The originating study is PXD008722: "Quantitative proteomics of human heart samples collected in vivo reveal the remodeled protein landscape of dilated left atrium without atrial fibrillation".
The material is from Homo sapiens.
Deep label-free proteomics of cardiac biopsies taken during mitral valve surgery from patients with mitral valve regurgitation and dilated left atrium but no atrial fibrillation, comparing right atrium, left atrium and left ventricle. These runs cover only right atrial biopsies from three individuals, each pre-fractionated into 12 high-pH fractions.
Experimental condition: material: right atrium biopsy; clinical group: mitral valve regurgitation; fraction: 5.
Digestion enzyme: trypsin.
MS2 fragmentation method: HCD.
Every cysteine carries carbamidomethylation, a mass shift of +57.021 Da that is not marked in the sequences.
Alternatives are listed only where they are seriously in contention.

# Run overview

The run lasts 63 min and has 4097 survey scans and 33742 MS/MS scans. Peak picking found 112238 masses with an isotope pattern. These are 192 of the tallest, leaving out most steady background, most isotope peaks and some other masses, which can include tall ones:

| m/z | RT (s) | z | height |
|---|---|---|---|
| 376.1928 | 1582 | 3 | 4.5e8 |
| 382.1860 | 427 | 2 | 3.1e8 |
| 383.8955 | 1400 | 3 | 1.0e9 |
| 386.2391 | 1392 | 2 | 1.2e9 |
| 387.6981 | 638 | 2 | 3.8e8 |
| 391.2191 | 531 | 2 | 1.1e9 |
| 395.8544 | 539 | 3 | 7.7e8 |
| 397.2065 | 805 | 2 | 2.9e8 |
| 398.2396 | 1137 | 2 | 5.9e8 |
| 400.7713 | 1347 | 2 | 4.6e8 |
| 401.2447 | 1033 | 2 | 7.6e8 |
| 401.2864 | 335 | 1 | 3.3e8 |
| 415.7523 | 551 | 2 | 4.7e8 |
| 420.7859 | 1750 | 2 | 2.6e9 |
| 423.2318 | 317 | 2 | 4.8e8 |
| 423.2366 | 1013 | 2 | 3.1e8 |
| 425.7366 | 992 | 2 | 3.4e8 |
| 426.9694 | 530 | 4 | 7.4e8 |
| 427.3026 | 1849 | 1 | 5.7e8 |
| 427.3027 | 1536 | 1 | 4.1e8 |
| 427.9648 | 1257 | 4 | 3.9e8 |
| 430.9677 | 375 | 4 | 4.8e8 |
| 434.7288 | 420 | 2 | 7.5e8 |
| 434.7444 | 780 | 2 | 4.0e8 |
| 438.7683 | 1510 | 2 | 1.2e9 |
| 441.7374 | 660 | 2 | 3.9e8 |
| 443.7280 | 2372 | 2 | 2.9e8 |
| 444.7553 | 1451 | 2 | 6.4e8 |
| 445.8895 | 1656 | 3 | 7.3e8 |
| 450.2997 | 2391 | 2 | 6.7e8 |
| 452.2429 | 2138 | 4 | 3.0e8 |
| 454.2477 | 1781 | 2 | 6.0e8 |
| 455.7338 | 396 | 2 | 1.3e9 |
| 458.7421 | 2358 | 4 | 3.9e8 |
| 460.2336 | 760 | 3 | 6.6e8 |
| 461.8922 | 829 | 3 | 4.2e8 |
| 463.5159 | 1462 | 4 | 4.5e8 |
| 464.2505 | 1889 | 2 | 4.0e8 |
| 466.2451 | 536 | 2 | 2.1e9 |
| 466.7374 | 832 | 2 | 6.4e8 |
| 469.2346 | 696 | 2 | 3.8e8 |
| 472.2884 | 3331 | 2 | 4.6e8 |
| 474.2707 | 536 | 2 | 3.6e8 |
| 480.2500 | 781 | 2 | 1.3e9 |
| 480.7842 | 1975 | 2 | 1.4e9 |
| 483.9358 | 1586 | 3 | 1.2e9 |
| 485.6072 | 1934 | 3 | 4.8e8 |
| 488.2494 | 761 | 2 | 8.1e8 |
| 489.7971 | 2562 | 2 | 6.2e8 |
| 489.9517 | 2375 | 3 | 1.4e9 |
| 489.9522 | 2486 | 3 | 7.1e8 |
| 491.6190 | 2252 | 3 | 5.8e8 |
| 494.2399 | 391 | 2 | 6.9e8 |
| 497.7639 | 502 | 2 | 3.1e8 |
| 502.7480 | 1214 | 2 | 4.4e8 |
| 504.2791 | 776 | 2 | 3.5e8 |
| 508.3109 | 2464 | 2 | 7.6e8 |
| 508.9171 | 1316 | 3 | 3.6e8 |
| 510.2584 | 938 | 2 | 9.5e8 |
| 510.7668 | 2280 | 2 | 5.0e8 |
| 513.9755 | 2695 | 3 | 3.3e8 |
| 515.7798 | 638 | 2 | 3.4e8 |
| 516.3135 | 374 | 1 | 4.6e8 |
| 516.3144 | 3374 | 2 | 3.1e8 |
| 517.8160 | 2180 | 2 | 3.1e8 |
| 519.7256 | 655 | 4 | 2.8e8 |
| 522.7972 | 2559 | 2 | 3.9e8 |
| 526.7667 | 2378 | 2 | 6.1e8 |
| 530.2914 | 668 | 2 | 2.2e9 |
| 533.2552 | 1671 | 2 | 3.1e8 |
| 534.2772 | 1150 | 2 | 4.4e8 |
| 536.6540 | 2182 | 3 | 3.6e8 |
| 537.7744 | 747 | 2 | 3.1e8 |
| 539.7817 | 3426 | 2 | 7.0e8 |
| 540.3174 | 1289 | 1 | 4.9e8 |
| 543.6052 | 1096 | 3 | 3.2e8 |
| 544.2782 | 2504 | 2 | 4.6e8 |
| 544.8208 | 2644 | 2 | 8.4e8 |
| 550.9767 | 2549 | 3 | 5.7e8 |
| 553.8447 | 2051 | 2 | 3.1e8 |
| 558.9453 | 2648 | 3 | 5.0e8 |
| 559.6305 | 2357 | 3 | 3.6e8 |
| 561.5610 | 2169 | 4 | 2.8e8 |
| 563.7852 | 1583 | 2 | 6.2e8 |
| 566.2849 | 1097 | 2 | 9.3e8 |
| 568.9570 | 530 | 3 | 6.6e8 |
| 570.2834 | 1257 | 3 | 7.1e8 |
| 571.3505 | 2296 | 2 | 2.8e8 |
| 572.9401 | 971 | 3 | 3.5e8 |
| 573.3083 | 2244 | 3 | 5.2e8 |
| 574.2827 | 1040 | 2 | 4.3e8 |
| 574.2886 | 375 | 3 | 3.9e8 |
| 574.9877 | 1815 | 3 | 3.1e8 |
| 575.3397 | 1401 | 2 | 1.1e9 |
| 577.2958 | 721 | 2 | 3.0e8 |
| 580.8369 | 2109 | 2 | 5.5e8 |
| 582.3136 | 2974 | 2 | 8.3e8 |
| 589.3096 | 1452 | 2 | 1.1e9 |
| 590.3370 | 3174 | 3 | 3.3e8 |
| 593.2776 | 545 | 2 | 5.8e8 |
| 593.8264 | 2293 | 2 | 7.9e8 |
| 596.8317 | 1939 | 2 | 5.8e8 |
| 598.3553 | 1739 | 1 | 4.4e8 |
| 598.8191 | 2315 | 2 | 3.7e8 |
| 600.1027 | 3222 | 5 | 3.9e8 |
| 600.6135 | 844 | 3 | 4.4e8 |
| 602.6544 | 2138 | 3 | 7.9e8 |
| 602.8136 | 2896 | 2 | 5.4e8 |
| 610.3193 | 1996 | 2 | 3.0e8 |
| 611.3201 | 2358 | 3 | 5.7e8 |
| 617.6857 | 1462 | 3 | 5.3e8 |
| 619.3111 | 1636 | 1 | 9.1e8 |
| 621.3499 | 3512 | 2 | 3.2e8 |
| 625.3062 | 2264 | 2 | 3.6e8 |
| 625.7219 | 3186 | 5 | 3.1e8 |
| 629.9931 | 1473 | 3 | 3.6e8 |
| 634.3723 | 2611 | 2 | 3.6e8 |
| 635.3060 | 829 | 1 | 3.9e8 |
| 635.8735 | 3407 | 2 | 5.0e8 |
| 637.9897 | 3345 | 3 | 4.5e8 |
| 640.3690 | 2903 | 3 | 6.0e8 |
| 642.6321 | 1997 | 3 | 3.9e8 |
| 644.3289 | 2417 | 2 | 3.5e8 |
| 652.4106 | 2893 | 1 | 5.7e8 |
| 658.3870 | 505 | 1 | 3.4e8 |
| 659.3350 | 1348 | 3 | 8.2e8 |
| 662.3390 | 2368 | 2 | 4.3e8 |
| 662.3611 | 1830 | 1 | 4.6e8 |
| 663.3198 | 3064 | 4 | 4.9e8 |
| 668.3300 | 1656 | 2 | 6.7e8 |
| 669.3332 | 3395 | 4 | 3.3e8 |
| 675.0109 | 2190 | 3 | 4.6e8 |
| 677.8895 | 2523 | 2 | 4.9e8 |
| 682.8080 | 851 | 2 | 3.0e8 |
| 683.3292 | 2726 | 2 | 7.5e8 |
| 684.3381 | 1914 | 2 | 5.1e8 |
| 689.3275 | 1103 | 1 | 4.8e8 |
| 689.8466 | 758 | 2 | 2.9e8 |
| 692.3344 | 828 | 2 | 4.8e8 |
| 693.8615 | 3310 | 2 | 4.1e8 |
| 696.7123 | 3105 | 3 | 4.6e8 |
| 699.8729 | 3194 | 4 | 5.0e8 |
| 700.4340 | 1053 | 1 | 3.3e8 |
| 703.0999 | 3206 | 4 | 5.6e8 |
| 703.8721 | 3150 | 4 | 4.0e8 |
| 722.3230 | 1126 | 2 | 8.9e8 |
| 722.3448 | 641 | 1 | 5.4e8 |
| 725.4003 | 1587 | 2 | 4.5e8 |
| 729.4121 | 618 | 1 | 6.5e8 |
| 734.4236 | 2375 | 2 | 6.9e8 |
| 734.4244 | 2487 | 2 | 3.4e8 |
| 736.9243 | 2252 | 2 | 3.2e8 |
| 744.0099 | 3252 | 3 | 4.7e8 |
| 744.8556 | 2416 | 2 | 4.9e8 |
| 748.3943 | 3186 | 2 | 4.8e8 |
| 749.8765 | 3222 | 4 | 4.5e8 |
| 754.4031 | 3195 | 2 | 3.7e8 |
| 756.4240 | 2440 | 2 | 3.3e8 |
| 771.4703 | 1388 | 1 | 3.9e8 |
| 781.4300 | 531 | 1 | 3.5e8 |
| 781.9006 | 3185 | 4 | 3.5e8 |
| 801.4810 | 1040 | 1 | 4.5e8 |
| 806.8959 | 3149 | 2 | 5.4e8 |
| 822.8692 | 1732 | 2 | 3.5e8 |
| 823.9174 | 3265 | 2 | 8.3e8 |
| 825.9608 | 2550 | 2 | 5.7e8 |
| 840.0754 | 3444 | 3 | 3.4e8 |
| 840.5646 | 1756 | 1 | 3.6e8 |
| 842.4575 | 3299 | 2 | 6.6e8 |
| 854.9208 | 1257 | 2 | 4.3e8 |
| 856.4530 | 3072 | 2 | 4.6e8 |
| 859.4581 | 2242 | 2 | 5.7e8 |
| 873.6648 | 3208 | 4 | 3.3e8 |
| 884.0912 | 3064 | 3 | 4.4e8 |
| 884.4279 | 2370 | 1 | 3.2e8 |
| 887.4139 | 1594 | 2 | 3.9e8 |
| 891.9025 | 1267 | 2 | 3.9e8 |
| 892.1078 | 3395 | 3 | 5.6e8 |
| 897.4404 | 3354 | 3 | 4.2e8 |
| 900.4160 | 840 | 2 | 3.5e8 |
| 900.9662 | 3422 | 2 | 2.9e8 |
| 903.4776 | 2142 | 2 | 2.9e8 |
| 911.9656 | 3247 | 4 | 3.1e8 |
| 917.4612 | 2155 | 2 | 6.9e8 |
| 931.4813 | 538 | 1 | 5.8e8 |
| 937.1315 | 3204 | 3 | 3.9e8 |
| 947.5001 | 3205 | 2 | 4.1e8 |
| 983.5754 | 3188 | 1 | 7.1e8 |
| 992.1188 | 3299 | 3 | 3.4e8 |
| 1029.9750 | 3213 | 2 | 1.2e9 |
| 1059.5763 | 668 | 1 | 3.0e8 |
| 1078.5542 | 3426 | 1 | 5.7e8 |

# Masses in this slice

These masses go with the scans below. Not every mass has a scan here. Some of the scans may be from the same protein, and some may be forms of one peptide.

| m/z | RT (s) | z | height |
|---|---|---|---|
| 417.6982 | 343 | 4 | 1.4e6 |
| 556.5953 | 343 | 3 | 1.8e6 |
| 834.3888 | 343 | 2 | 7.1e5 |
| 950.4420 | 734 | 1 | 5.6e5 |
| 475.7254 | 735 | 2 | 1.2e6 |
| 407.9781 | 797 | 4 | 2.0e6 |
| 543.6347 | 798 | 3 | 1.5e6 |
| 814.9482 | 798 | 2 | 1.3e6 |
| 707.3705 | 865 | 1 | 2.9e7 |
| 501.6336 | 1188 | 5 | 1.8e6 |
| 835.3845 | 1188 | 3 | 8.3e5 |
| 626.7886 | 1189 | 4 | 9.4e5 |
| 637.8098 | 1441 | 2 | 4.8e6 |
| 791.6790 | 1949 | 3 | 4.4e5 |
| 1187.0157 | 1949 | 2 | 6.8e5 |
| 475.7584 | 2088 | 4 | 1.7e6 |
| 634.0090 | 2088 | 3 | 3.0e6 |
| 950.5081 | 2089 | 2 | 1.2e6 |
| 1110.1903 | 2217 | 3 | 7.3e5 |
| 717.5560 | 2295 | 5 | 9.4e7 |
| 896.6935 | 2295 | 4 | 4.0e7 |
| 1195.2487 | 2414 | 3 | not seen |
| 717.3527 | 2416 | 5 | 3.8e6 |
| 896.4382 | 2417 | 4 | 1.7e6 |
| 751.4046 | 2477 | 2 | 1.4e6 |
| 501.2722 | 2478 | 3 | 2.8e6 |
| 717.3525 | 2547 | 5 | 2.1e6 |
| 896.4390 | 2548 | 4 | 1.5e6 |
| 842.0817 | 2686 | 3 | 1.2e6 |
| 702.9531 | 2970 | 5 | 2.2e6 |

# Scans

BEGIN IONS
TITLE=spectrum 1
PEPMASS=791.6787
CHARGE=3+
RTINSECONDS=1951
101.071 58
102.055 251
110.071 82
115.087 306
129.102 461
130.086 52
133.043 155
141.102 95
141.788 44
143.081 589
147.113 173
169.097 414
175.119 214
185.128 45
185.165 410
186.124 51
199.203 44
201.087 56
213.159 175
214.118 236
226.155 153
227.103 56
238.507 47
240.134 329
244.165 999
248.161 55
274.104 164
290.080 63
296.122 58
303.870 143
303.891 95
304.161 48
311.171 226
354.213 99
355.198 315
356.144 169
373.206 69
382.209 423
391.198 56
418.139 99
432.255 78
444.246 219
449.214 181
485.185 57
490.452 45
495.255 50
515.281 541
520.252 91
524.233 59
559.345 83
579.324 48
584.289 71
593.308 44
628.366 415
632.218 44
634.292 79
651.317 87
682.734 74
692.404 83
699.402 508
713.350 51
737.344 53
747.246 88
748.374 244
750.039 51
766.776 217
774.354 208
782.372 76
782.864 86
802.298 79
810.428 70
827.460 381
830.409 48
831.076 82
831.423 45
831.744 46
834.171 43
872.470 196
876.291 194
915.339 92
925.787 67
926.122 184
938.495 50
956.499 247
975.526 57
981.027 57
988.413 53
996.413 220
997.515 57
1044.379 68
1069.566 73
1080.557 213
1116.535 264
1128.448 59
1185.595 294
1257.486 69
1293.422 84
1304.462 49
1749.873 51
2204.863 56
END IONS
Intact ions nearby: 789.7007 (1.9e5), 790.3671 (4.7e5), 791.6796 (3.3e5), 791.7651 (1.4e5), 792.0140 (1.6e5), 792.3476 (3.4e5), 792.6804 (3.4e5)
Marked peaks:
147.113,y1 +K
244.165,y2 +P
373.206,y3 +E
444.246,y4 +A
515.281,y5 +A
628.366,y6 +L
699.402,y7 +A
827.460,y8 +Q
956.499,y9 +E
1116.535,y10 +C
996.413,y17 2+
143.081,b2 +AA
214.118,b3 +A
311.171,b4 +P
382.209,b5 +A
737.344,b8 +PEE
1128.448,b11 +EM[Oxidation]D
1257.486,b12 +E
129.102,y1-H2O
130.086,y1-NH3
226.155,y2-H2O
355.198,y3-H2O
810.428,y8-NH3
938.495,y9-H2O
115.087,a2
186.124,a3
354.213,a5
141.102,int. AP-CO
169.097,int. AP
185.128,int. AL
201.087,int. AE
227.103,int. PE
240.134,int. AAP
290.080,int. EC
356.144,int. PEE
418.139,int. CEQ
485.185,int. PEEE
524.233,int. PAPEE
632.218,int. PEEEM[Oxidation]
747.246,int. PEEEM[Oxidation]D
101.071,imm Q
102.055,imm E
133.043,imm C(cam)
Proposed sequence: AAAPAPEEEM[Oxidation]DECEQALAAEPK
Posterior probability: 0.99
Other candidates: none
Protein: Elongation factor 1-gamma (EEF1G, P26641)

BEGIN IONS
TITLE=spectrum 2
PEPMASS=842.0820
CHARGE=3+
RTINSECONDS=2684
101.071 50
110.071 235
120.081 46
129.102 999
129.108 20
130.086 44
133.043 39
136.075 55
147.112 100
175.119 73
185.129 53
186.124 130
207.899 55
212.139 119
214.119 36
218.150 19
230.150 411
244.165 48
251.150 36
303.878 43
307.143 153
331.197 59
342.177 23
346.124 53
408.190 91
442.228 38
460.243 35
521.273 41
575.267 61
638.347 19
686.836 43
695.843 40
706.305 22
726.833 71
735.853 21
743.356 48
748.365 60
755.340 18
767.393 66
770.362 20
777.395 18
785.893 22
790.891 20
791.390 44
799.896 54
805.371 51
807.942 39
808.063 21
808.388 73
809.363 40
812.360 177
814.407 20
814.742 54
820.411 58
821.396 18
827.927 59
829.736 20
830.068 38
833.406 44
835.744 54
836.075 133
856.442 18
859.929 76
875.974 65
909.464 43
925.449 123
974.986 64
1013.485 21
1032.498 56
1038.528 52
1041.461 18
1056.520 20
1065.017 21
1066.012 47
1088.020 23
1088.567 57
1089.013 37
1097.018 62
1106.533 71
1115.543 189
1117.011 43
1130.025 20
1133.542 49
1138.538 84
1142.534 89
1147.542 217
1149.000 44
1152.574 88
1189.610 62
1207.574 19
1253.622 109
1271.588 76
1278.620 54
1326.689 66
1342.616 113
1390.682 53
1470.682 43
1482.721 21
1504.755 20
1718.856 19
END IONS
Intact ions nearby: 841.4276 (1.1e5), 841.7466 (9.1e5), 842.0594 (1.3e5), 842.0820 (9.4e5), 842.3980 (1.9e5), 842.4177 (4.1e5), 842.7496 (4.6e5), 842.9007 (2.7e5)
Marked peaks:
147.112,y1 +K
307.143,y2 +C
408.190,y3 +T
521.273,y4 +L
755.340,y6 +SM[Oxidation]
812.360,y7 +G
925.449,y8 +L
1038.528,y9 +L
1152.574,y10 +N
1253.622,y11 +T
1390.682,y12 +H
695.843,y12 2+
1718.856,y15 +SQL
859.929,y15 2+
909.464,y16 2+ +V
974.986,y17 2+ +M
1032.498,y18 2+ +D
1097.018,y19 2+ +E
1147.542,y20 2+ +T
808.063,y21 3+ +K
230.150,b2 +TK
331.197,b3 +T
460.243,b4 +E
575.267,b5 +D
706.305,b6 +M
805.371,b7 +V
1133.542,b10 +SQL
743.356,b13 2+ +HTN
799.896,b14 2+ +L
856.442,b15 2+ +L
129.102,y1-H2O
130.086,y1-NH3
748.365,y7-CH4SO
1326.689,y12-CH4SO
686.836,y12-H2O 2+
827.927,y15-CH4SO 2+
1065.017,y19-CH4SO 2+
1088.020,y19-H2O 2+
1138.538,y20-H2O 2+
212.139,b2-H2O
442.228,b4-H2O
1115.543,b10-H2O
790.891,b14-H2O 2+
791.390,b14-NH3 2+
820.411,p-CH4SO 3+
835.744,p-H2O 3+
836.075,p-NH3 3+
251.150,int. LH
346.124,int. TED
101.071,imm Q
110.071,imm H
133.043,imm C(cam)
Proposed sequence: TKTEDMVSQLHTNLLGSM[Oxidation]LTCK selected as M+1
Posterior probability: 0.99
Other candidates: none
Protein: 3-oxoacyl-[acyl-carrier-protein] reductase (CBR4, Q8N4T8)

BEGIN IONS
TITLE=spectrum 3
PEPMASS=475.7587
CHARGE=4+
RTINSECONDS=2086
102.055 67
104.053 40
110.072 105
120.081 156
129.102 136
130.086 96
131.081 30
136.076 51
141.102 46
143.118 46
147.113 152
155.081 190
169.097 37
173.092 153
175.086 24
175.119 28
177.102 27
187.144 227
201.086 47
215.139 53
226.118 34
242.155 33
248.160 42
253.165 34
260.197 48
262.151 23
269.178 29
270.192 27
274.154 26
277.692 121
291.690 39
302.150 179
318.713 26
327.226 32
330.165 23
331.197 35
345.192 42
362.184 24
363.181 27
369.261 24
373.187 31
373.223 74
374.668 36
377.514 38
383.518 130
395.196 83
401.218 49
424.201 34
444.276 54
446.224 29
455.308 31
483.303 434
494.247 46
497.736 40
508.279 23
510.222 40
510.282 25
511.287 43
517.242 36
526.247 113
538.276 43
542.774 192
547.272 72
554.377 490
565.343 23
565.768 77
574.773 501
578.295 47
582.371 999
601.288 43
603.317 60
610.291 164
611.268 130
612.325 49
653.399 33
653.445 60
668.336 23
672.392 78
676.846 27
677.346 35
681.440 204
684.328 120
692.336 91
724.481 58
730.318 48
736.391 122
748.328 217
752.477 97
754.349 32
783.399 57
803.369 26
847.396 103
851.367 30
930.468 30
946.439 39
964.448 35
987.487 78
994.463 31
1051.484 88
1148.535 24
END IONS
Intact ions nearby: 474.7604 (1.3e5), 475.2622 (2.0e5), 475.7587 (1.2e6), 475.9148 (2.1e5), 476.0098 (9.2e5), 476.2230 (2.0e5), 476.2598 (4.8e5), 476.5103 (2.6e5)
Marked peaks:
147.113,y1 +K
248.160,y2 +T
395.196,y3 +M[Oxidation]
510.222,y4 +D
611.268,y5 +T
748.328,y6 +H
374.668,y6 2+
847.396,y7 +V
424.201,y7 2+
994.463,y8 +F
497.736,y8 2+
1051.484,y9 +G
526.247,y9 2+
1148.535,y10 +P
574.773,y10 2+
383.518,y10 3+
610.291,y11 2+ +A
270.192,b2 +IR
369.261,b3 +V
483.303,b4 +N
242.155,b4 2+
582.371,b5 +V
291.690,b5 2+
681.440,b6 +V
752.477,b7 +A
129.102,y1-H2O
130.086,y1-NH3
331.197,y3-CH4SO
446.224,y4-CH4SO
547.272,y5-CH4SO
684.328,y6-CH4SO
730.318,y6-H2O
783.399,y7-CH4SO
930.468,y8-CH4SO
987.487,y9-CH4SO
494.247,y9-CH4SO 2+
517.242,y9-H2O 2+
542.774,y10-CH4SO 2+
565.768,y10-H2O 2+
578.295,y11-CH4SO 2+
601.288,y11-H2O 2+
253.165,b2-NH3
565.343,b5-NH3
455.308,a4
554.377,a5
653.445,a6
724.481,a7
141.102,int. AP-CO
155.081,int. PG
169.097,int. AP
226.118,int. APG
302.150,int. PGF
373.187,int. APGF
401.218,int. PGFV
538.276,int. PGFVH
104.053,imm M
110.072,imm H
120.081,imm F
Proposed sequence: IRVNVVAPGFVHTDM[Oxidation]TK
Posterior probability: 0.99
Other candidates: none
Protein: 3-oxoacyl-[acyl-carrier-protein] reductase (CBR4, Q8N4T8)

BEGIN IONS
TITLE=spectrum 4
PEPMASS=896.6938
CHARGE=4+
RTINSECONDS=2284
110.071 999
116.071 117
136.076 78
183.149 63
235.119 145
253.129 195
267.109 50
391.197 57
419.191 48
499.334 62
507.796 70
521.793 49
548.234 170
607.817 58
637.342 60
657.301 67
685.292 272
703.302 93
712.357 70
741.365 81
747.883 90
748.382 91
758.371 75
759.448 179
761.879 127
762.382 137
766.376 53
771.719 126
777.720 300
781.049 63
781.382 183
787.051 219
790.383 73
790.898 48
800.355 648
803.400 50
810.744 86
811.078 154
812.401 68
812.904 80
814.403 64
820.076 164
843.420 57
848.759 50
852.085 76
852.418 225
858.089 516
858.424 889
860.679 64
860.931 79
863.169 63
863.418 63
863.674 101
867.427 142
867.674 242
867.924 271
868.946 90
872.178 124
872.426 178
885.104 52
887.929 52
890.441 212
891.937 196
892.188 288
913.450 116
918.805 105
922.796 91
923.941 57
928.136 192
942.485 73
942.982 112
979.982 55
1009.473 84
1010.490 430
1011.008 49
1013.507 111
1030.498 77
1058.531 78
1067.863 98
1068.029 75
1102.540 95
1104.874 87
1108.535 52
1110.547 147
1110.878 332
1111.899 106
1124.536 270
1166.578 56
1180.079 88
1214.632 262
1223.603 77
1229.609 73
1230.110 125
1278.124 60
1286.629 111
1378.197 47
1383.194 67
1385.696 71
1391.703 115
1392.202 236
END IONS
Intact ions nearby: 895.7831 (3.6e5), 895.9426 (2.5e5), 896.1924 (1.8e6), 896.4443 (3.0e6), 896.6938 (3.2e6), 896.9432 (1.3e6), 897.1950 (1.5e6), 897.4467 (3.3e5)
Marked peaks:
116.071,y1 +P
253.129,y2 +H
703.302,y6
800.355,y7 +P
913.450,y8 +L
1010.490,y9 +P
1124.536,y10 +N
1223.603,y11 +V
979.982,y17 2+
1030.498,y18 2+ +T
867.924,y30 4+
499.334,b4
759.448,b6 +PY
521.793,b8 2+ +PW
1214.632,b10 +GD
607.817,b10 2+
1385.696,b12 +GN
761.879,b13 2+ +H
812.401,b14 2+ +T
868.946,b15 2+ +L
942.485,b16 2+ +F
1011.008,b17 2+ +H
1068.029,b18 2+ +N
712.357,b18 3+
741.365,b19 3+ +S
1180.079,b20 2+ +H
787.051,b20 3+
1229.609,b21 2+ +V
820.076,b21 3+
1286.629,b22 2+ +N
858.089,b22 3+
890.441,b23 3+ +P
1391.703,b24 2+ +L
928.136,b24 3+
1110.547,b29 3+
235.119,y2-H2O
685.292,y6-H2O
803.400,b14-H2O 2+
1102.540,b19-H2O 2+
1278.124,b22-NH3 2+
1383.194,b24-NH3 2+
891.937,p-NH3 4+
267.109,int. EH
419.191,int. PTGY
548.234,int. PTGYE
110.071,imm H
136.076,imm Y
762.382,b13 2+ iso1
812.904,b14 2+ iso1
858.424,b22 3+ iso1
892.188,p-NH3 4+ iso1
942.982,b16 2+ iso1
1110.878,b29 3+ iso1
1230.110,b21 2+ iso1
1392.202,b24 2+ iso1
Proposed sequence: IRTKPYPWGDGNHTLFHNSHVNPLPTGYEHP selected as M+2
Posterior probability: 0.99
Other candidates: none
Protein: Cytochrome c oxidase subunit 6A2, mitochondrial (COX6A2, Q02221)

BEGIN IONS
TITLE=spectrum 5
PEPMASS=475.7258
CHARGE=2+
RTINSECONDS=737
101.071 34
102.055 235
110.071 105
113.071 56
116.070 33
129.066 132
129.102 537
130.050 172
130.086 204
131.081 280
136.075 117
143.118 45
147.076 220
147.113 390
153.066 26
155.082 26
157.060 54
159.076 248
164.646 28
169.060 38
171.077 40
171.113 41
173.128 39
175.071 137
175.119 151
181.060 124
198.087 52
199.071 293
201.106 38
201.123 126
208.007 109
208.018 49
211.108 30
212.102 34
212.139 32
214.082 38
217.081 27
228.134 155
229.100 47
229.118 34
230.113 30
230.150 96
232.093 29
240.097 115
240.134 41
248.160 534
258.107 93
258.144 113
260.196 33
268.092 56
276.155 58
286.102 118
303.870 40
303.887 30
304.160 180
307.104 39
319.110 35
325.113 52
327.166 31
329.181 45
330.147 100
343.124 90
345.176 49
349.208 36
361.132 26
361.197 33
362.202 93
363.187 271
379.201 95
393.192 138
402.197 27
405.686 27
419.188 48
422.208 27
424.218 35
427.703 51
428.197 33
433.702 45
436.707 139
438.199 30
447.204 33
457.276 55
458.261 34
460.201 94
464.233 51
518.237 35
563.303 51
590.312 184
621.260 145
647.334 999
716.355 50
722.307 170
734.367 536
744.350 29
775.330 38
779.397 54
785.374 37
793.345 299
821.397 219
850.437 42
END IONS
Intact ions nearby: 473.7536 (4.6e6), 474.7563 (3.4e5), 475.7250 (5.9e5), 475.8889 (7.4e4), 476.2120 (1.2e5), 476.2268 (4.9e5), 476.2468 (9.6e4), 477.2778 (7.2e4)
Marked peaks:
147.113,y1 +K
276.155,y2 +E
363.187,y3 +S
590.312,y5 +LN
647.334,y6 +G
734.367,y7 +S
821.397,y8 +S
130.050,b1 +[Acetyl]-S
217.081,b2 +S
361.132,b4 +SG
129.102,y1-H2O
130.086,y1-NH3
258.144,y2-H2O
345.176,y3-H2O
460.201,y4-NH3
230.113,y4-H2O 2+
716.355,y7-H2O
402.197,y8-H2O 2+
199.071,b2-H2O
286.102,b3-H2O
343.124,b4-H2O
102.055,a1
214.082,int. SSG-H2O
232.093,int. SSG
Proposed sequence: [Acetyl]-SSSGLNSEK
Posterior probability: 0.99
Other candidates: none
Protein: Bleomycin hydrolase (BLMH, Q13867)

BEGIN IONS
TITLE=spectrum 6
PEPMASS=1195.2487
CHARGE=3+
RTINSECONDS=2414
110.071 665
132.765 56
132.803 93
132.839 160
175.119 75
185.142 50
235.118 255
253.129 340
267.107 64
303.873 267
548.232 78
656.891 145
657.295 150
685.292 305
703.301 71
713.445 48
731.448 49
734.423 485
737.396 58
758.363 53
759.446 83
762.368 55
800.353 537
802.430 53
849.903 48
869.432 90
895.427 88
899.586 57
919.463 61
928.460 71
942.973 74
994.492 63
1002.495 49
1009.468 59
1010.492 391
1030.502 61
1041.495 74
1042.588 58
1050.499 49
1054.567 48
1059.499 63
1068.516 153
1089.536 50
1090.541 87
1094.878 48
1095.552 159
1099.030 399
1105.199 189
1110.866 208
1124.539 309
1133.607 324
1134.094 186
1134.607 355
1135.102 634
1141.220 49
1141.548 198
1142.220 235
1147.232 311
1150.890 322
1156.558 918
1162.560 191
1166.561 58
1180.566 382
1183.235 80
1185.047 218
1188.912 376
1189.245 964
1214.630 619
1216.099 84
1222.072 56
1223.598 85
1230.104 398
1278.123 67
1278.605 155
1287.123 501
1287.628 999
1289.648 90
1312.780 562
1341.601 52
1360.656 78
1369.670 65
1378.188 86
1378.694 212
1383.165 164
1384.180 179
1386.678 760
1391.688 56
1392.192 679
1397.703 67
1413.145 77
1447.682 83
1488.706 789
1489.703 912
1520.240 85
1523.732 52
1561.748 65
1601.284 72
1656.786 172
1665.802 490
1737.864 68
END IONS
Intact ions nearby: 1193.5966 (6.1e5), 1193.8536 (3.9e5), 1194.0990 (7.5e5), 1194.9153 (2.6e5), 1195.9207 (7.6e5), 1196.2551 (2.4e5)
Marked peaks:
253.129,y2 +HP
703.301,y6
800.353,y7 +P
1010.492,y9 +PL
1124.539,y10 +N
1223.598,y11 +V
1360.656,y12 +H
1447.682,y13 +S
1561.748,y14 +N
849.903,y15 2+ +H
1030.502,y18 2+ +TLF
1099.030,y19 2+ +H
1156.558,y20 2+ +N[Deamidated]
1185.047,y21 2+ +G
759.446,b6
1042.588,b8 +PW
1214.630,b10 +GD
1386.678,b12 +GN[Deamidated]
1523.732,b13 +H
762.368,b13 2+
1737.864,b15 +TL
869.432,b15 2+
942.973,b16 2+ +F
1068.516,b18 2+ +HN
1180.566,b20 2+ +SH
1230.104,b21 2+ +V
1287.123,b22 2+ +N
1392.192,b24 2+ +PL
1601.284,b28 2+
1665.802,b29 2+ +E
235.118,y2-H2O
685.292,y6-H2O
895.427,y8-H2O
1369.670,b12-NH3
1002.495,b17-H2O 2+
1278.123,b22-H2O 2+
1278.605,b22-NH3 2+
1656.786,b29-H2O 2+
1188.912,p-H2O 3+
1189.245,p-NH3 3+
267.107,int. EH
548.232,int. PTGYE
110.071,imm H
1287.628,b22 2+ iso1
Proposed sequence: IRTKPYPWGDGN[Deamidated]HTLFHNSHVNPLPTGYEHP selected as M+1
Posterior probability: 0.90
Other candidates: none
Protein: Cytochrome c oxidase subunit 6A2, mitochondrial (COX6A2, Q02221)

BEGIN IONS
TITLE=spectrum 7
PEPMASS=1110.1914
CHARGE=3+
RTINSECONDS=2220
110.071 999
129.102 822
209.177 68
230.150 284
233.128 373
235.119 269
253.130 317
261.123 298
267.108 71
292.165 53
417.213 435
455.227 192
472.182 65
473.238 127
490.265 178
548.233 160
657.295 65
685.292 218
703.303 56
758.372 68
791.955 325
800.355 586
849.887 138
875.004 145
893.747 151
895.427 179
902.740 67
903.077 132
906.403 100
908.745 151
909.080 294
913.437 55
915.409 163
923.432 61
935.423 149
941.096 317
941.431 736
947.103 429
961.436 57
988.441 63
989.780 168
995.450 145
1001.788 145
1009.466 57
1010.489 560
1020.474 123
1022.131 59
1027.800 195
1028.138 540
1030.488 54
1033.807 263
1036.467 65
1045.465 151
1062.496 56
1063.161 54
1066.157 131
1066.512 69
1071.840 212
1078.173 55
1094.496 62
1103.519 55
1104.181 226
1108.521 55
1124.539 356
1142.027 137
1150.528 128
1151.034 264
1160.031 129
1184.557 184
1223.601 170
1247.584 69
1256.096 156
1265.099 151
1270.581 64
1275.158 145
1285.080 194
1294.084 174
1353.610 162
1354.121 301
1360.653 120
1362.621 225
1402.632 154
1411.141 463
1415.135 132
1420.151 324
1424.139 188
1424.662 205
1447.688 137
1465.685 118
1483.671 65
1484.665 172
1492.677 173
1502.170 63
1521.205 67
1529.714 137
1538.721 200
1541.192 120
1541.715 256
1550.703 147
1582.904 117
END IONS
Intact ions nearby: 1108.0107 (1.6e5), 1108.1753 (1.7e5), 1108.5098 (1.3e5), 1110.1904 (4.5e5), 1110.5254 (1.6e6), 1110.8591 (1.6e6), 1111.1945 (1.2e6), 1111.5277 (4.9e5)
Marked peaks:
253.130,y2 +HP
703.303,y6
800.355,y7 +P
913.437,y8 +L
1010.489,y9 +P
1124.539,y10 +N
1223.601,y11 +V
1360.653,y12 +H
1447.688,y13 +S
849.887,y15 2+ +HN
923.432,y16 2+ +F
1030.488,y18 2+ +TL
1184.557,y21 2+ +GNH
1270.581,y23 2+ +GD
1420.151,y25 2+ +PW[Oxidation]
1033.807,y27 3+ +PY
230.150,b2 +TK
490.265,b4 +PY
961.436,b8
1483.671,b13
941.431,b16 2+ +FHN
1160.031,b20 2+
1265.099,b22 2+ +PL
1538.721,b27 2+
235.119,y2-H2O
685.292,y6-H2O
895.427,y8-H2O
1362.621,y24-H2O 2+
1411.141,y25-H2O 2+
1492.677,y26-H2O 2+
1541.192,y27-H2O 2+
473.238,b4-NH3
1465.685,b13-H2O
1094.496,b19-NH3 2+
1151.034,b20-H2O 2+
1256.096,b22-H2O 2+
1529.714,b27-H2O 2+
1104.181,p-H2O 3+
233.128,int. PY-CO
261.123,int. PY
267.108,int. EH
472.182,int. PW[Oxidation]GD
548.233,int. PTGYE
110.071,imm H
Proposed sequence: TKPYPW[Oxidation]GDGNHTLFHNSHVNPLPTGYEHP
Posterior probability: 0.65
Other candidates: TKPYP[Oxidation]WGDGNHTLFHNSHVNPLPTGYEHP [0.10]; something else [0.25]
These differ only in where the modification sits.
Protein: Cytochrome c oxidase subunit 6A2, mitochondrial (COX6A2, Q02221), if the peptide is right

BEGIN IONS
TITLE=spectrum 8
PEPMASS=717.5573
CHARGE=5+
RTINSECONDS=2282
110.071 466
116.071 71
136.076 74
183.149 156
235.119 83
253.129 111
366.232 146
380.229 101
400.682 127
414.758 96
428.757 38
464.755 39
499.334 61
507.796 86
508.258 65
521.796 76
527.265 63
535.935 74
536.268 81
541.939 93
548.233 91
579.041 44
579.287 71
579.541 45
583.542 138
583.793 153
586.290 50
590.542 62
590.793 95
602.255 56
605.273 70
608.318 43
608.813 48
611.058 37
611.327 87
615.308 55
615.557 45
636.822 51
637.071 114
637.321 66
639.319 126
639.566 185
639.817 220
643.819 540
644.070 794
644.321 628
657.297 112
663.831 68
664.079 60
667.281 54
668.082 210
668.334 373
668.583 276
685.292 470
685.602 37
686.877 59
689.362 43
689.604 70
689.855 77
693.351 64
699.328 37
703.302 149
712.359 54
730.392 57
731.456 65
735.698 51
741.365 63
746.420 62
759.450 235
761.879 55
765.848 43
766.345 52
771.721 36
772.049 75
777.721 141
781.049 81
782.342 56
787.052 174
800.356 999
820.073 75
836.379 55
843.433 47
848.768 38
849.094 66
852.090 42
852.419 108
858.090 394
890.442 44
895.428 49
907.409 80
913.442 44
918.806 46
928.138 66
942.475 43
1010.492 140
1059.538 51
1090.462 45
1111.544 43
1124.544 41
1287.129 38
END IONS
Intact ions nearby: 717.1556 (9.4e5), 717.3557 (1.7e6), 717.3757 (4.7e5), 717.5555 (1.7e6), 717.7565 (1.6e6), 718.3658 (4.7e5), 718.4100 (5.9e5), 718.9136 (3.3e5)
Marked peaks:
116.071,y1 +P
253.129,y2 +H
602.255,y5 +GYE
703.302,y6 +T
800.356,y7 +P
400.682,y7 2+
913.442,y8 +L
1010.492,y9 +P
1124.544,y10 +N
499.334,b4
759.450,b6 +PY
380.229,b6 2+
428.757,b7 2+ +P
521.796,b8 2+ +W
693.351,b12 2+
761.879,b13 2+ +H
508.258,b13 3+
541.939,b14 3+ +T
942.475,b16 2+ +LF
712.359,b18 3+ +HN
1111.544,b19 2+ +S
741.365,b19 3+
787.052,b20 3+ +H
820.073,b21 3+ +V
858.090,b22 3+ +N
890.442,b23 3+ +P
928.138,b24 3+ +L
235.119,y2-H2O
685.292,y6-H2O
782.342,y7-H2O
895.428,y8-H2O
731.456,a6
548.233,int. PTGYE
110.071,imm H
136.076,imm Y
Proposed sequence: IRTKPYPWGDGNHTLFHNSHVNPLPTGYEHP selected as M+2
Posterior probability: 0.98
Other candidates: none
Protein: Cytochrome c oxidase subunit 6A2, mitochondrial (COX6A2, Q02221)

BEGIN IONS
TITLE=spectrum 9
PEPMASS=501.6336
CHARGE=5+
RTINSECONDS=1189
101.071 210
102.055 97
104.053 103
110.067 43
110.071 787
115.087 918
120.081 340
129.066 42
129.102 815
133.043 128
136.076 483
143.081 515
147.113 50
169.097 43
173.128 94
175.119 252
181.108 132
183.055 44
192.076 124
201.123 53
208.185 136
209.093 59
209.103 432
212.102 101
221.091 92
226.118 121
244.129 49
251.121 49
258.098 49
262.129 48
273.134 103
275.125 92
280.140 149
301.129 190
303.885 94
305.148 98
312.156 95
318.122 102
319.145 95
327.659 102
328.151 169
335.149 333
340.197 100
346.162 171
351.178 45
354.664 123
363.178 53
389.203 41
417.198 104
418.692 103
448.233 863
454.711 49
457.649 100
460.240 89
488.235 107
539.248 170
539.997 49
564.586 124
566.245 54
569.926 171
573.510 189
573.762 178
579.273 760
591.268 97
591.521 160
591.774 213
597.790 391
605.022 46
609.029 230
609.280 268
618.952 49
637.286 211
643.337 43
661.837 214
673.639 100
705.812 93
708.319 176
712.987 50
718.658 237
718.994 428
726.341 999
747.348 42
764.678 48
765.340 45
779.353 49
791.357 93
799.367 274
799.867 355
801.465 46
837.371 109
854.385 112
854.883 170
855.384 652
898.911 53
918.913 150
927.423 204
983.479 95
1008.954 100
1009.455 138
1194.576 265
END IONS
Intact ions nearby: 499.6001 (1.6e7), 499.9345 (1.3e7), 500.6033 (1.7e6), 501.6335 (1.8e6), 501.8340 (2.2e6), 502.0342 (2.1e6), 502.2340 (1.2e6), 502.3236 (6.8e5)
Marked peaks:
175.119,y1 +R
335.149,y2 +C
448.233,y3 +L
579.273,y4 +M
726.341,y5 +F
855.384,y6 +E
983.479,y7 +K
1194.576,y9 +PN
597.790,y9 2+
661.837,y10 2+ +K
799.367,y12 2+ +CD
898.911,y14 2+ +AQ
927.423,y15 2+ +G
1008.954,y16 2+ +Y
718.658,y17 3+ +H
143.081,b2 +AA
351.178,b4 +AH
488.235,b5 +H
708.319,b7 +YG
354.664,b7 2+
779.353,b8 +A
318.122,y2-NH3
837.371,y6-H2O
854.385,y13-H2O 2+
854.883,y13-NH3 2+
918.913,y15-NH3 2+
115.087,a2
460.240,a5
129.066,int. GA
181.108,int. AH-CO
209.103,int. AH
212.102,int. PN
221.091,int. YG
244.129,int. DK
273.134,int. HY-CO
275.125,int. HH
280.140,int. AAH
301.129,int. HY
340.197,int. KPN
346.162,int. AHH
417.198,int. AAHH
747.348,int. PNKEFM
101.071,imm Q
102.055,imm E
104.053,imm M
110.071,imm H
120.081,imm F
133.043,imm C(cam)
136.076,imm Y
718.994,y17 3+ iso1
799.867,y12 2+ iso1
1009.455,y16 2+ iso1
Proposed sequence: AAAHHYGAQCDKPNKEFMLCR
Posterior probability: 0.99
Other candidates: none
Protein: NADH dehydrogenase [ubiquinone] 1 alpha subcomplex subunit 8 (NDUFA8, P51970)

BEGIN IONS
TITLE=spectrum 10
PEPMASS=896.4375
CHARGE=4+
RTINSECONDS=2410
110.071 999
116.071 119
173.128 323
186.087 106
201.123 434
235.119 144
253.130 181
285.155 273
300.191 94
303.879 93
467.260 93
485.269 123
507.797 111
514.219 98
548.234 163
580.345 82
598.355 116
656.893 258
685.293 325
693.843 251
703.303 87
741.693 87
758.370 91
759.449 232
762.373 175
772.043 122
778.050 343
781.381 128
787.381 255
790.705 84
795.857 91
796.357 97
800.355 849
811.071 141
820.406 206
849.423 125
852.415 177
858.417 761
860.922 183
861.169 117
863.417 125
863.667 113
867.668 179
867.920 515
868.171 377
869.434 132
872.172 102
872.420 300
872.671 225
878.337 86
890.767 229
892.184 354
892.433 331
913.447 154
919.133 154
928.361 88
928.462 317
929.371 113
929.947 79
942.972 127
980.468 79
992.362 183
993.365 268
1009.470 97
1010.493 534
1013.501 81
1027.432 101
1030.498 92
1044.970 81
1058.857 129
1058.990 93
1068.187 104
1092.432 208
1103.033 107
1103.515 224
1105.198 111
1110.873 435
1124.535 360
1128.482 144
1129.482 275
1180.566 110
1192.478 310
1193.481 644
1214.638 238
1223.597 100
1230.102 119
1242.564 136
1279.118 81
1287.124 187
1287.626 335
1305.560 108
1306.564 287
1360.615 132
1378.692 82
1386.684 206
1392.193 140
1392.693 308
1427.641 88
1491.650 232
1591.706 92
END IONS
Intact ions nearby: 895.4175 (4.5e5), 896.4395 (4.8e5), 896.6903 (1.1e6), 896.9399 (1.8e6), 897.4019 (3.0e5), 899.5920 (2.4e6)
Marked peaks:
116.071,y1 +P
253.130,y2 +H
703.303,y6
800.355,y7 +P
913.447,y8 +L
1010.493,y9 +P
1124.535,y10 +N
1223.597,y11 +V
781.381,y14 2+ +NSH
1030.498,y18 2+
1242.564,y22 2+
868.171,y30 4+
759.449,b6
1214.638,b10
1386.684,b12 +GN[Deamidated]
693.843,b12 2+
762.373,b13 2+ +H
869.434,b15 2+ +TL
942.972,b16 2+ +F
741.693,b19 3+ +HNS
1180.566,b20 2+ +H
787.381,b20 3+
1230.102,b21 2+ +V
820.406,b21 3+
1287.124,b22 2+ +N
858.417,b22 3+
890.767,b23 3+ +P
1392.193,b24 2+ +L
928.462,b24 3+
1013.501,b27 3+ +PTG
1110.873,b29 3+ +YE
235.119,y2-H2O
685.293,y6-H2O
860.922,b15-NH3 2+
1103.033,b19-H2O 2+
1103.515,b19-NH3 2+
892.184,p-NH3 4+
548.234,int. PTGYE
110.071,imm H
892.433,p-NH3 4+ iso1
1287.626,b22 2+ iso1
1392.693,b24 2+ iso1
Proposed sequence: IRTKPYPWGDGN[Deamidated]HTLFHNSHVNPLPTGYEHP
Posterior probability: 0.95
Other candidates: none
Protein: Cytochrome c oxidase subunit 6A2, mitochondrial (COX6A2, Q02221)

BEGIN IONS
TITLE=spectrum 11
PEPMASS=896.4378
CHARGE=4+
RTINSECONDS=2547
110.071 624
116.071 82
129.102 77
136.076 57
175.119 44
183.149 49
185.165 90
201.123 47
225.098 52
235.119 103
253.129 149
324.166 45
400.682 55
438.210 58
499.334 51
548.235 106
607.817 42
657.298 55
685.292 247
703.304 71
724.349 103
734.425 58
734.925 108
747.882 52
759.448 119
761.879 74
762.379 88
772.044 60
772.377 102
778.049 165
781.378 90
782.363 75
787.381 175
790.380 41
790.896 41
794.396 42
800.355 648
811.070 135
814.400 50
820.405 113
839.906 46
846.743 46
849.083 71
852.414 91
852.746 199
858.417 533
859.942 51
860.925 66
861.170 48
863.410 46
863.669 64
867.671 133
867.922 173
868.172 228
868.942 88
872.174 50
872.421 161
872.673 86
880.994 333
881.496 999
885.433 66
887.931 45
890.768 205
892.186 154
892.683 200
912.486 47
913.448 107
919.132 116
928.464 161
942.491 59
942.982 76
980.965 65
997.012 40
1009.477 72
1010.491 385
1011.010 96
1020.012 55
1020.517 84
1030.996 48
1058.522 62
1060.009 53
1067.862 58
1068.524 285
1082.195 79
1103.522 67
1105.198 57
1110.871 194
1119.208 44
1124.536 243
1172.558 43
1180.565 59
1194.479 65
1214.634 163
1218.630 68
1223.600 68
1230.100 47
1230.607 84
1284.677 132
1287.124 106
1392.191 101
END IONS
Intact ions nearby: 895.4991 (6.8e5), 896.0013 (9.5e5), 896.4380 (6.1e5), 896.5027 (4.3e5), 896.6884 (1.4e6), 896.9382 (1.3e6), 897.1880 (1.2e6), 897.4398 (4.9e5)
The same precursor as scan 10, but 2 min later. A modification may sit on another residue here, which would move the fragments between the two sites. The peaks in common include that scan's y2, y6, y7, y8, y9, y10, y11 and y30 4+.
Marked peaks:
116.071,y1 +P
253.129,y2 +H
703.304,y6
800.355,y7 +P
400.682,y7 2+
913.448,y8 +L
1010.491,y9 +P
1124.536,y10 +N
1223.600,y11 +V
724.349,y13 2+ +SH
1030.996,y18 2+
790.380,y21 3+ +GNH
868.172,y30 4+
499.334,b4
759.448,b6 +PY
1214.634,b10
607.817,b10 2+
761.879,b13 2+ +GNH
868.942,b15 2+ +TL
942.491,b16 2+ +F
1011.010,b17 2+ +H
1068.524,b18 2+ +N[Deamidated]
1180.565,b20 2+ +SH
787.381,b20 3+
1230.100,b21 2+ +V
820.405,b21 3+
1287.124,b22 2+ +N
858.417,b22 3+
890.768,b23 3+ +P
1392.191,b24 2+ +L
928.464,b24 3+
1067.862,b28 3+
1110.871,b29 3+ +E
235.119,y2-H2O
685.292,y6-H2O
859.942,b15-H2O 2+
1060.009,b18-NH3 2+
1103.522,b19-NH3 2+
892.186,p-NH3 4+
225.098,int. SH
324.166,int. SHV
438.210,int. SHVN
548.235,int. PTGYE
110.071,imm H
136.076,imm Y
762.379,b13 2+ iso1
1230.607,b21 2+ iso1
Proposed sequence: IRTKPYPWGDGNHTLFHN[Deamidated]SHVNPLPTGYEHP
Posterior probability: 0.95
Other candidates: none
Protein: Cytochrome c oxidase subunit 6A2, mitochondrial (COX6A2, Q02221)

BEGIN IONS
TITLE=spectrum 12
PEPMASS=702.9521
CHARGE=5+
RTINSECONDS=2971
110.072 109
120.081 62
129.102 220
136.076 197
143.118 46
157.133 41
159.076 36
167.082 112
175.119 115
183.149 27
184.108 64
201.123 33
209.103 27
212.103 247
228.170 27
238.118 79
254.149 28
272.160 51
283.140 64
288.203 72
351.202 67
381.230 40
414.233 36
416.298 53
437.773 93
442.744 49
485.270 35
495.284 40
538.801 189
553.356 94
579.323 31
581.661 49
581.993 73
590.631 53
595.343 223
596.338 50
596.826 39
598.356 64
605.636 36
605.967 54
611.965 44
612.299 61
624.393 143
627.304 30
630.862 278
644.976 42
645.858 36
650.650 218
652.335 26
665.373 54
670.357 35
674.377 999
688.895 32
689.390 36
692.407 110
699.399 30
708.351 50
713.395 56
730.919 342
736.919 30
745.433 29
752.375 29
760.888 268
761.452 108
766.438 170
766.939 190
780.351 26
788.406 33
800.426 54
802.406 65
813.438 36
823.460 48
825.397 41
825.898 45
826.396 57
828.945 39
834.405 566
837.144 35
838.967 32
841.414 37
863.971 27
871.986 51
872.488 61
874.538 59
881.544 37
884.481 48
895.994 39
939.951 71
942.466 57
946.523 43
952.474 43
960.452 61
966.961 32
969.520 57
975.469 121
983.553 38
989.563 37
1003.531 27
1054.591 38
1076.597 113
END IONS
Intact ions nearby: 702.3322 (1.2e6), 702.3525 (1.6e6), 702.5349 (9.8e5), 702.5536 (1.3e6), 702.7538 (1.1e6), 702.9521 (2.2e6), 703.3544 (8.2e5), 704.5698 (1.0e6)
Marked peaks: none made
Proposed sequence: no confident match

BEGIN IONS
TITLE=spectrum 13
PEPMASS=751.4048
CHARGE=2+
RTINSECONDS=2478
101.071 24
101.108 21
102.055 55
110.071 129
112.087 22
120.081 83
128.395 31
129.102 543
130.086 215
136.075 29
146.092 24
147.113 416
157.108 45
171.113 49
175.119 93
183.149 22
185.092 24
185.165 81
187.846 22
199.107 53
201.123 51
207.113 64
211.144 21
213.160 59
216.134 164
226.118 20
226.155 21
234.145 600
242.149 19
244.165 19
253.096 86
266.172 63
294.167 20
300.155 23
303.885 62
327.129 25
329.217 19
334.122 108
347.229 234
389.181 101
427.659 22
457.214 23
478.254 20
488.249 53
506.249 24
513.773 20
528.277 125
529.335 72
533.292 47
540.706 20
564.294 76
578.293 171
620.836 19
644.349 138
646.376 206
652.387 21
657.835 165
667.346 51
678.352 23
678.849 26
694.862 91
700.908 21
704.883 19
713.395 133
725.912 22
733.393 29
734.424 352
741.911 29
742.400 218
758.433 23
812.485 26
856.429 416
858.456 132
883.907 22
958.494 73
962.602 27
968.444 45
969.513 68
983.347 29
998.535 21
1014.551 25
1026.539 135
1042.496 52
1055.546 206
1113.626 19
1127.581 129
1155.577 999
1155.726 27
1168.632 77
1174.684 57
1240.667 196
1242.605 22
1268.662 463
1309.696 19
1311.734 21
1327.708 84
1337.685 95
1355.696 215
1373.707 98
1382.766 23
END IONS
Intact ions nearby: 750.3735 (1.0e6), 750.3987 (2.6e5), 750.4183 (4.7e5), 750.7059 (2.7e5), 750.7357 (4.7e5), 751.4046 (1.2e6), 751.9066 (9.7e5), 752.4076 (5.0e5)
Marked peaks:
147.113,y1 +K
234.145,y2 +S
347.229,y3 +L
533.292,y5 +GE
646.376,y6 +L
858.456,y8 +PD
1014.551,y9 +R
1113.626,y10 +V
694.862,y12 2+ +GW[Dioxidation]
171.113,b2 +LG
389.181,b3 +W[Dioxidation]
488.249,b4 +V
644.349,b5 +R
856.429,b7 +PD
969.513,b8 +L
1026.539,b9 +G
513.773,b9 2+
1155.577,b10 +E
578.293,b10 2+
1268.662,b11 +L
1355.696,b12 +S
678.352,b12 2+
129.102,y1-H2O
130.086,y1-NH3
216.134,y2-H2O
329.217,y3-H2O
657.835,y11-NH3 2+
1337.685,b12-H2O
998.535,a9
1127.581,a10
1240.667,a11
742.400,p-H2O 2+
201.123,int. LS
300.155,int. LGE
101.108,imm K
102.055,imm E
112.087,imm R-NH3
678.849,b12 2+ iso1
Proposed sequence: LGW[Dioxidation]VRPDLGELSK
Posterior probability: 0.90
Other candidates: none
Protein: NADH dehydrogenase [ubiquinone] 1 alpha subcomplex subunit 8 (NDUFA8, P51970)

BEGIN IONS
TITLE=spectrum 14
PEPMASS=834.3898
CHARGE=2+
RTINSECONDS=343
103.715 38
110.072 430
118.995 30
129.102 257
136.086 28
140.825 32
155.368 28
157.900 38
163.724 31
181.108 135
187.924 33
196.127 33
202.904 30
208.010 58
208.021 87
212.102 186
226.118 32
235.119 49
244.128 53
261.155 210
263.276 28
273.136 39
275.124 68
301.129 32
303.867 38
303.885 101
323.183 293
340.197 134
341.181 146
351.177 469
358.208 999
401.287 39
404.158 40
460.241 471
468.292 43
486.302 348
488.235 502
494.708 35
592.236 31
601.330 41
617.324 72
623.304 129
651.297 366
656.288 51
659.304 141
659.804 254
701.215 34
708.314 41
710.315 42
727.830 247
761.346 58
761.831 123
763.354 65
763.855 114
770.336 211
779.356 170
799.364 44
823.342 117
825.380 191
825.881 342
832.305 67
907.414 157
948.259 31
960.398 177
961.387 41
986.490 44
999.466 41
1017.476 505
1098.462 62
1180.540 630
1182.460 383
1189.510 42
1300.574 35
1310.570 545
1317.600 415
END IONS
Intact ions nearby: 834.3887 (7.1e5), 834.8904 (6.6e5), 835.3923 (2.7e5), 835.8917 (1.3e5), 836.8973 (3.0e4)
Relative to scan 9, the neutral mass is about 836.37 Da lighter. Recurring here: scan 9's b4, b5, b7 and b8. Moved by the same mass: that scan's y9 to 358.208 (y3 here).
Marked peaks:
261.155,y2 +NK
358.208,y3 +P
486.302,y4 +K
601.330,y5 +D
1017.476,y9
1180.540,y10 +Y
1317.600,y11 +H
659.304,y11 2+
727.830,y12 2+ +H
763.354,y13 2+ +A
351.177,b4
488.235,b5 +H
651.297,b6 +Y
708.314,b7 +G
779.356,b8 +A
907.414,b9 +Q
1182.460,b11 +CD
1310.570,b12 +K
129.102,y1-H2O
244.128,y2-NH3
340.197,y3-H2O
341.181,y3-NH3
468.292,y4-H2O
999.466,y9-H2O
1300.574,y11-NH3
323.183,a4
460.241,a5
623.304,a6
825.380,p-H2O 2+
825.881,p-NH3 2+
212.102,int. PN
273.136,int. HY-CO
275.124,int. HH
301.129,int. HY
404.158,int. CDK
110.072,imm H
763.855,y13 2+ iso1
Proposed sequence: AAAHHYGAQCDKPNK
Posterior probability: 0.99
Other candidates: none
Protein: NADH dehydrogenase [ubiquinone] 1 alpha subcomplex subunit 8 (NDUFA8, P51970)

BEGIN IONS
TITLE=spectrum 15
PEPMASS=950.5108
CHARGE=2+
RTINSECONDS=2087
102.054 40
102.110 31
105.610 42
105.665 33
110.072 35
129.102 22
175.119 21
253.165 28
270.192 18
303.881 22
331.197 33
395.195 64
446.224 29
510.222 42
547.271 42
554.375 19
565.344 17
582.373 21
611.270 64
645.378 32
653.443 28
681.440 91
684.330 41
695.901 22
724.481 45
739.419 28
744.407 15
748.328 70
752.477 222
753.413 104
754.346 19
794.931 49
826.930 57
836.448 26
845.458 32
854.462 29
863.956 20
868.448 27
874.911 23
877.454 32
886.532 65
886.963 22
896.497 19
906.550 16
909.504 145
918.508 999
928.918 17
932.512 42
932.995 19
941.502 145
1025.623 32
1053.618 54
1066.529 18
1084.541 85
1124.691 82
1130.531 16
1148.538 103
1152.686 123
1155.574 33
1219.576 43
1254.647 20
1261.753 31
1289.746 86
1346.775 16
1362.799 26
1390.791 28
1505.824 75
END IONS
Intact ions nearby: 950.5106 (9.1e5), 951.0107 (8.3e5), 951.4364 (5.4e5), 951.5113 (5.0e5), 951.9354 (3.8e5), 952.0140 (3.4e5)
The same neutral mass as scan 3, at another charge and at about the same time. The peaks in common include scan 3's b5, b6, b7, y3, y4, y5, y6 and y10.
Marked peaks:
395.195,y3 +M[Oxidation]TK
510.222,y4 +D
611.270,y5 +T
748.328,y6 +H
1148.538,y10
1219.576,y11 +A
270.192,b2 +IR
582.373,b5 +VNV
681.440,b6 +V
752.477,b7 +A
906.550,b9 +PG
1053.618,b10 +F
1152.686,b11 +V
1289.746,b12 +H
645.378,b12 2+
1390.791,b13 +T
695.901,b13 2+
1505.824,b14 +D
753.413,b14 2+
826.930,b15 2+ +M[Oxidation]
877.454,b16 2+ +T
129.102,y1-H2O
331.197,y3-CH4SO
446.224,y4-CH4SO
547.271,y5-CH4SO
684.330,y6-CH4SO
1084.541,y10-CH4SO
1130.531,y10-H2O
1155.574,y11-CH4SO
1254.647,y12-CH4SO
253.165,b2-NH3
565.344,b5-NH3
744.407,b14-H2O 2+
868.448,b16-H2O 2+
554.375,a5
653.443,a6
724.481,a7
1025.623,a10
1124.691,a11
1261.753,a12
1362.799,a13
918.508,p-CH4SO 2+
941.502,p-H2O 2+
110.072,imm H
Proposed sequence: IRVNVVAPGFVHTDM[Oxidation]TK
Posterior probability: 0.99
Other candidates: none
Protein: 3-oxoacyl-[acyl-carrier-protein] reductase (CBR4, Q8N4T8)

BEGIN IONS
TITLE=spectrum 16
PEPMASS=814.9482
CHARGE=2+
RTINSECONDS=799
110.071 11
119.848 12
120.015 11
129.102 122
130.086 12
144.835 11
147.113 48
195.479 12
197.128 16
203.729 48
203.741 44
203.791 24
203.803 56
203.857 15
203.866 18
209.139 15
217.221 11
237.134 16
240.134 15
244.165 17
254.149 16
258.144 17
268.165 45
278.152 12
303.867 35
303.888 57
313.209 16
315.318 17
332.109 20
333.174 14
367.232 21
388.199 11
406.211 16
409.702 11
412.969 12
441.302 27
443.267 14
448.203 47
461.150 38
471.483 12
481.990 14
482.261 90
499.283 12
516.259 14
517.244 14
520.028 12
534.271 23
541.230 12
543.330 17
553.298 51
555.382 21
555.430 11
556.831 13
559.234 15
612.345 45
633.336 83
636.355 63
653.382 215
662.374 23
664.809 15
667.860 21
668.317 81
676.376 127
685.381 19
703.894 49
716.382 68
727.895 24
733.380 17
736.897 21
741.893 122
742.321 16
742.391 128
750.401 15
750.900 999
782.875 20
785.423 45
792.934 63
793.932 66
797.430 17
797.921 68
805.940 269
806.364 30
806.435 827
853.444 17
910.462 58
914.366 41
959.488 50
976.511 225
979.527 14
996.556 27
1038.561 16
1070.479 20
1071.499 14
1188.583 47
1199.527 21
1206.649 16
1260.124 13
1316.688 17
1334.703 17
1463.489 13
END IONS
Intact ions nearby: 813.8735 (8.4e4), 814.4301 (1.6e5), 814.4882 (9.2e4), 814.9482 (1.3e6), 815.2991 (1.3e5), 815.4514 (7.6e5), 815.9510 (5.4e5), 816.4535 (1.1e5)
Marked peaks:
147.113,y1 +K
278.152,y2 +M
406.211,y3 +Q
534.271,y4 +Q
633.336,y5 +V
976.511,y8 +TIE
1188.583,y10 +PD
1316.688,y11 +K
736.897,y12 2+ +R
313.209,b2 +RR
441.302,b3 +K
653.382,b5 +PD
996.556,b8 +TIE
612.345,b10 2+ +VQ
676.376,b11 2+ +Q
741.893,b12 2+ +M
129.102,y1-H2O
130.086,y1-NH3
388.199,y3-H2O
516.259,y4-H2O
517.244,y4-NH3
959.488,y8-NH3
727.895,y12-H2O 2+
636.355,b5-NH3
979.527,b8-NH3
1206.649,b10-NH3
1334.703,b11-NH3
667.860,b11-NH3 2+
733.380,b12-NH3 2+
805.940,p-H2O 2+
806.435,p-NH3 2+
742.391,b12 2+ iso1
Proposed sequence: RRKPDTIEVQQMK
Posterior probability: 0.99
Other candidates: none
Protein: Moesin (MSN, P26038) (or a close relative)

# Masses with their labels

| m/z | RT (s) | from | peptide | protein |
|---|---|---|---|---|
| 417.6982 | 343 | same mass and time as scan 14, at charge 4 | AAAHHYGAQCDKPNK | NDUFA8 |
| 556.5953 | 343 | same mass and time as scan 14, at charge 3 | AAAHHYGAQCDKPNK | NDUFA8 |
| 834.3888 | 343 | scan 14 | AAAHHYGAQCDKPNK | NDUFA8 |
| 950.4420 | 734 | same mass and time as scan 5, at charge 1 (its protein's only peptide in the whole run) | [Acetyl]-SSSGLNSEK | BLMH (rests on one peptide) |
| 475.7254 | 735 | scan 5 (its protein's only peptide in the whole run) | [Acetyl]-SSSGLNSEK | BLMH (rests on one peptide) |
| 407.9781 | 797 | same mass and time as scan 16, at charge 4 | RRKPDTIEVQQMK | MSN (or a close relative) |
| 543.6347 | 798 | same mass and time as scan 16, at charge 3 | RRKPDTIEVQQMK | MSN (or a close relative) |
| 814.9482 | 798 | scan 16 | RRKPDTIEVQQMK | MSN (or a close relative) |
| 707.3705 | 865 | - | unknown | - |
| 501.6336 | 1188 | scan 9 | AAAHHYGAQCDKPNKEFMLCR | NDUFA8 |
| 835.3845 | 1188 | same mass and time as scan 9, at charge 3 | AAAHHYGAQCDKPNKEFMLCR | NDUFA8 |
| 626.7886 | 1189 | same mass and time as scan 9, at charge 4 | AAAHHYGAQCDKPNKEFMLCR | NDUFA8 |
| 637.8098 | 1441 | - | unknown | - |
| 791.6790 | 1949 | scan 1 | AAAPAPEEEM[Oxidation]DECEQALAAEPK | EEF1G |
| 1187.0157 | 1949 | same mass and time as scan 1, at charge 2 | AAAPAPEEEM[Oxidation]DECEQALAAEPK | EEF1G |
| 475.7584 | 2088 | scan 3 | IRVNVVAPGFVHTDM[Oxidation]TK | CBR4 |
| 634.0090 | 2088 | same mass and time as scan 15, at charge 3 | IRVNVVAPGFVHTDM[Oxidation]TK | CBR4 |
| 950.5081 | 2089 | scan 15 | IRVNVVAPGFVHTDM[Oxidation]TK | CBR4 |
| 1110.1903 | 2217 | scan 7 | TKPYPW[Oxidation]GDGNHTLFHNSHVNPLPTGYEHP (uncertain) | COX6A2, if the peptide is right |
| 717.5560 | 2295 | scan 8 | IRTKPYPWGDGNHTLFHNSHVNPLPTGYEHP selected as M+2 | COX6A2 |
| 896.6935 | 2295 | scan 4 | IRTKPYPWGDGNHTLFHNSHVNPLPTGYEHP selected as M+2 | COX6A2 |
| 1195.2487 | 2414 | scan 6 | IRTKPYPWGDGN[Deamidated]HTLFHNSHVNPLPTGYEHP selected as M+1 | COX6A2 |
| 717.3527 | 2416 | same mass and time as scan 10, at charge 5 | IRTKPYPWGDGN[Deamidated]HTLFHNSHVNPLPTGYEHP | COX6A2 |
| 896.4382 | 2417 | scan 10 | IRTKPYPWGDGN[Deamidated]HTLFHNSHVNPLPTGYEHP | COX6A2 |
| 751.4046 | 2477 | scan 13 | LGW[Dioxidation]VRPDLGELSK | NDUFA8 |
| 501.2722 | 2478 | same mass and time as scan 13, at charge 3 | LGW[Dioxidation]VRPDLGELSK | NDUFA8 |
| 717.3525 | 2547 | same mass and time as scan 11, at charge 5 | IRTKPYPWGDGNHTLFHN[Deamidated]SHVNPLPTGYEHP | COX6A2 |
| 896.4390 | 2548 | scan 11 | IRTKPYPWGDGNHTLFHN[Deamidated]SHVNPLPTGYEHP | COX6A2 |
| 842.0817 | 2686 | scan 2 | TKTEDMVSQLHTNLLGSM[Oxidation]LTCK selected as M+1 | CBR4 |
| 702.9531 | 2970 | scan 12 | unknown | - |

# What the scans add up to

- Scans 2, 3 and 15: 2 peptides of 3-oxoacyl-[acyl-carrier-protein] reductase (CBR4, Q8N4T8). These scans cover residues 95-116 and 171-187 of its 237 residues.
- Scans 9, 13 and 14: 3 peptides of NADH dehydrogenase [ubiquinone] 1 alpha subcomplex subunit 8 (NDUFA8, P51970). These scans cover residues 27-47 and 115-127 of its 172 residues.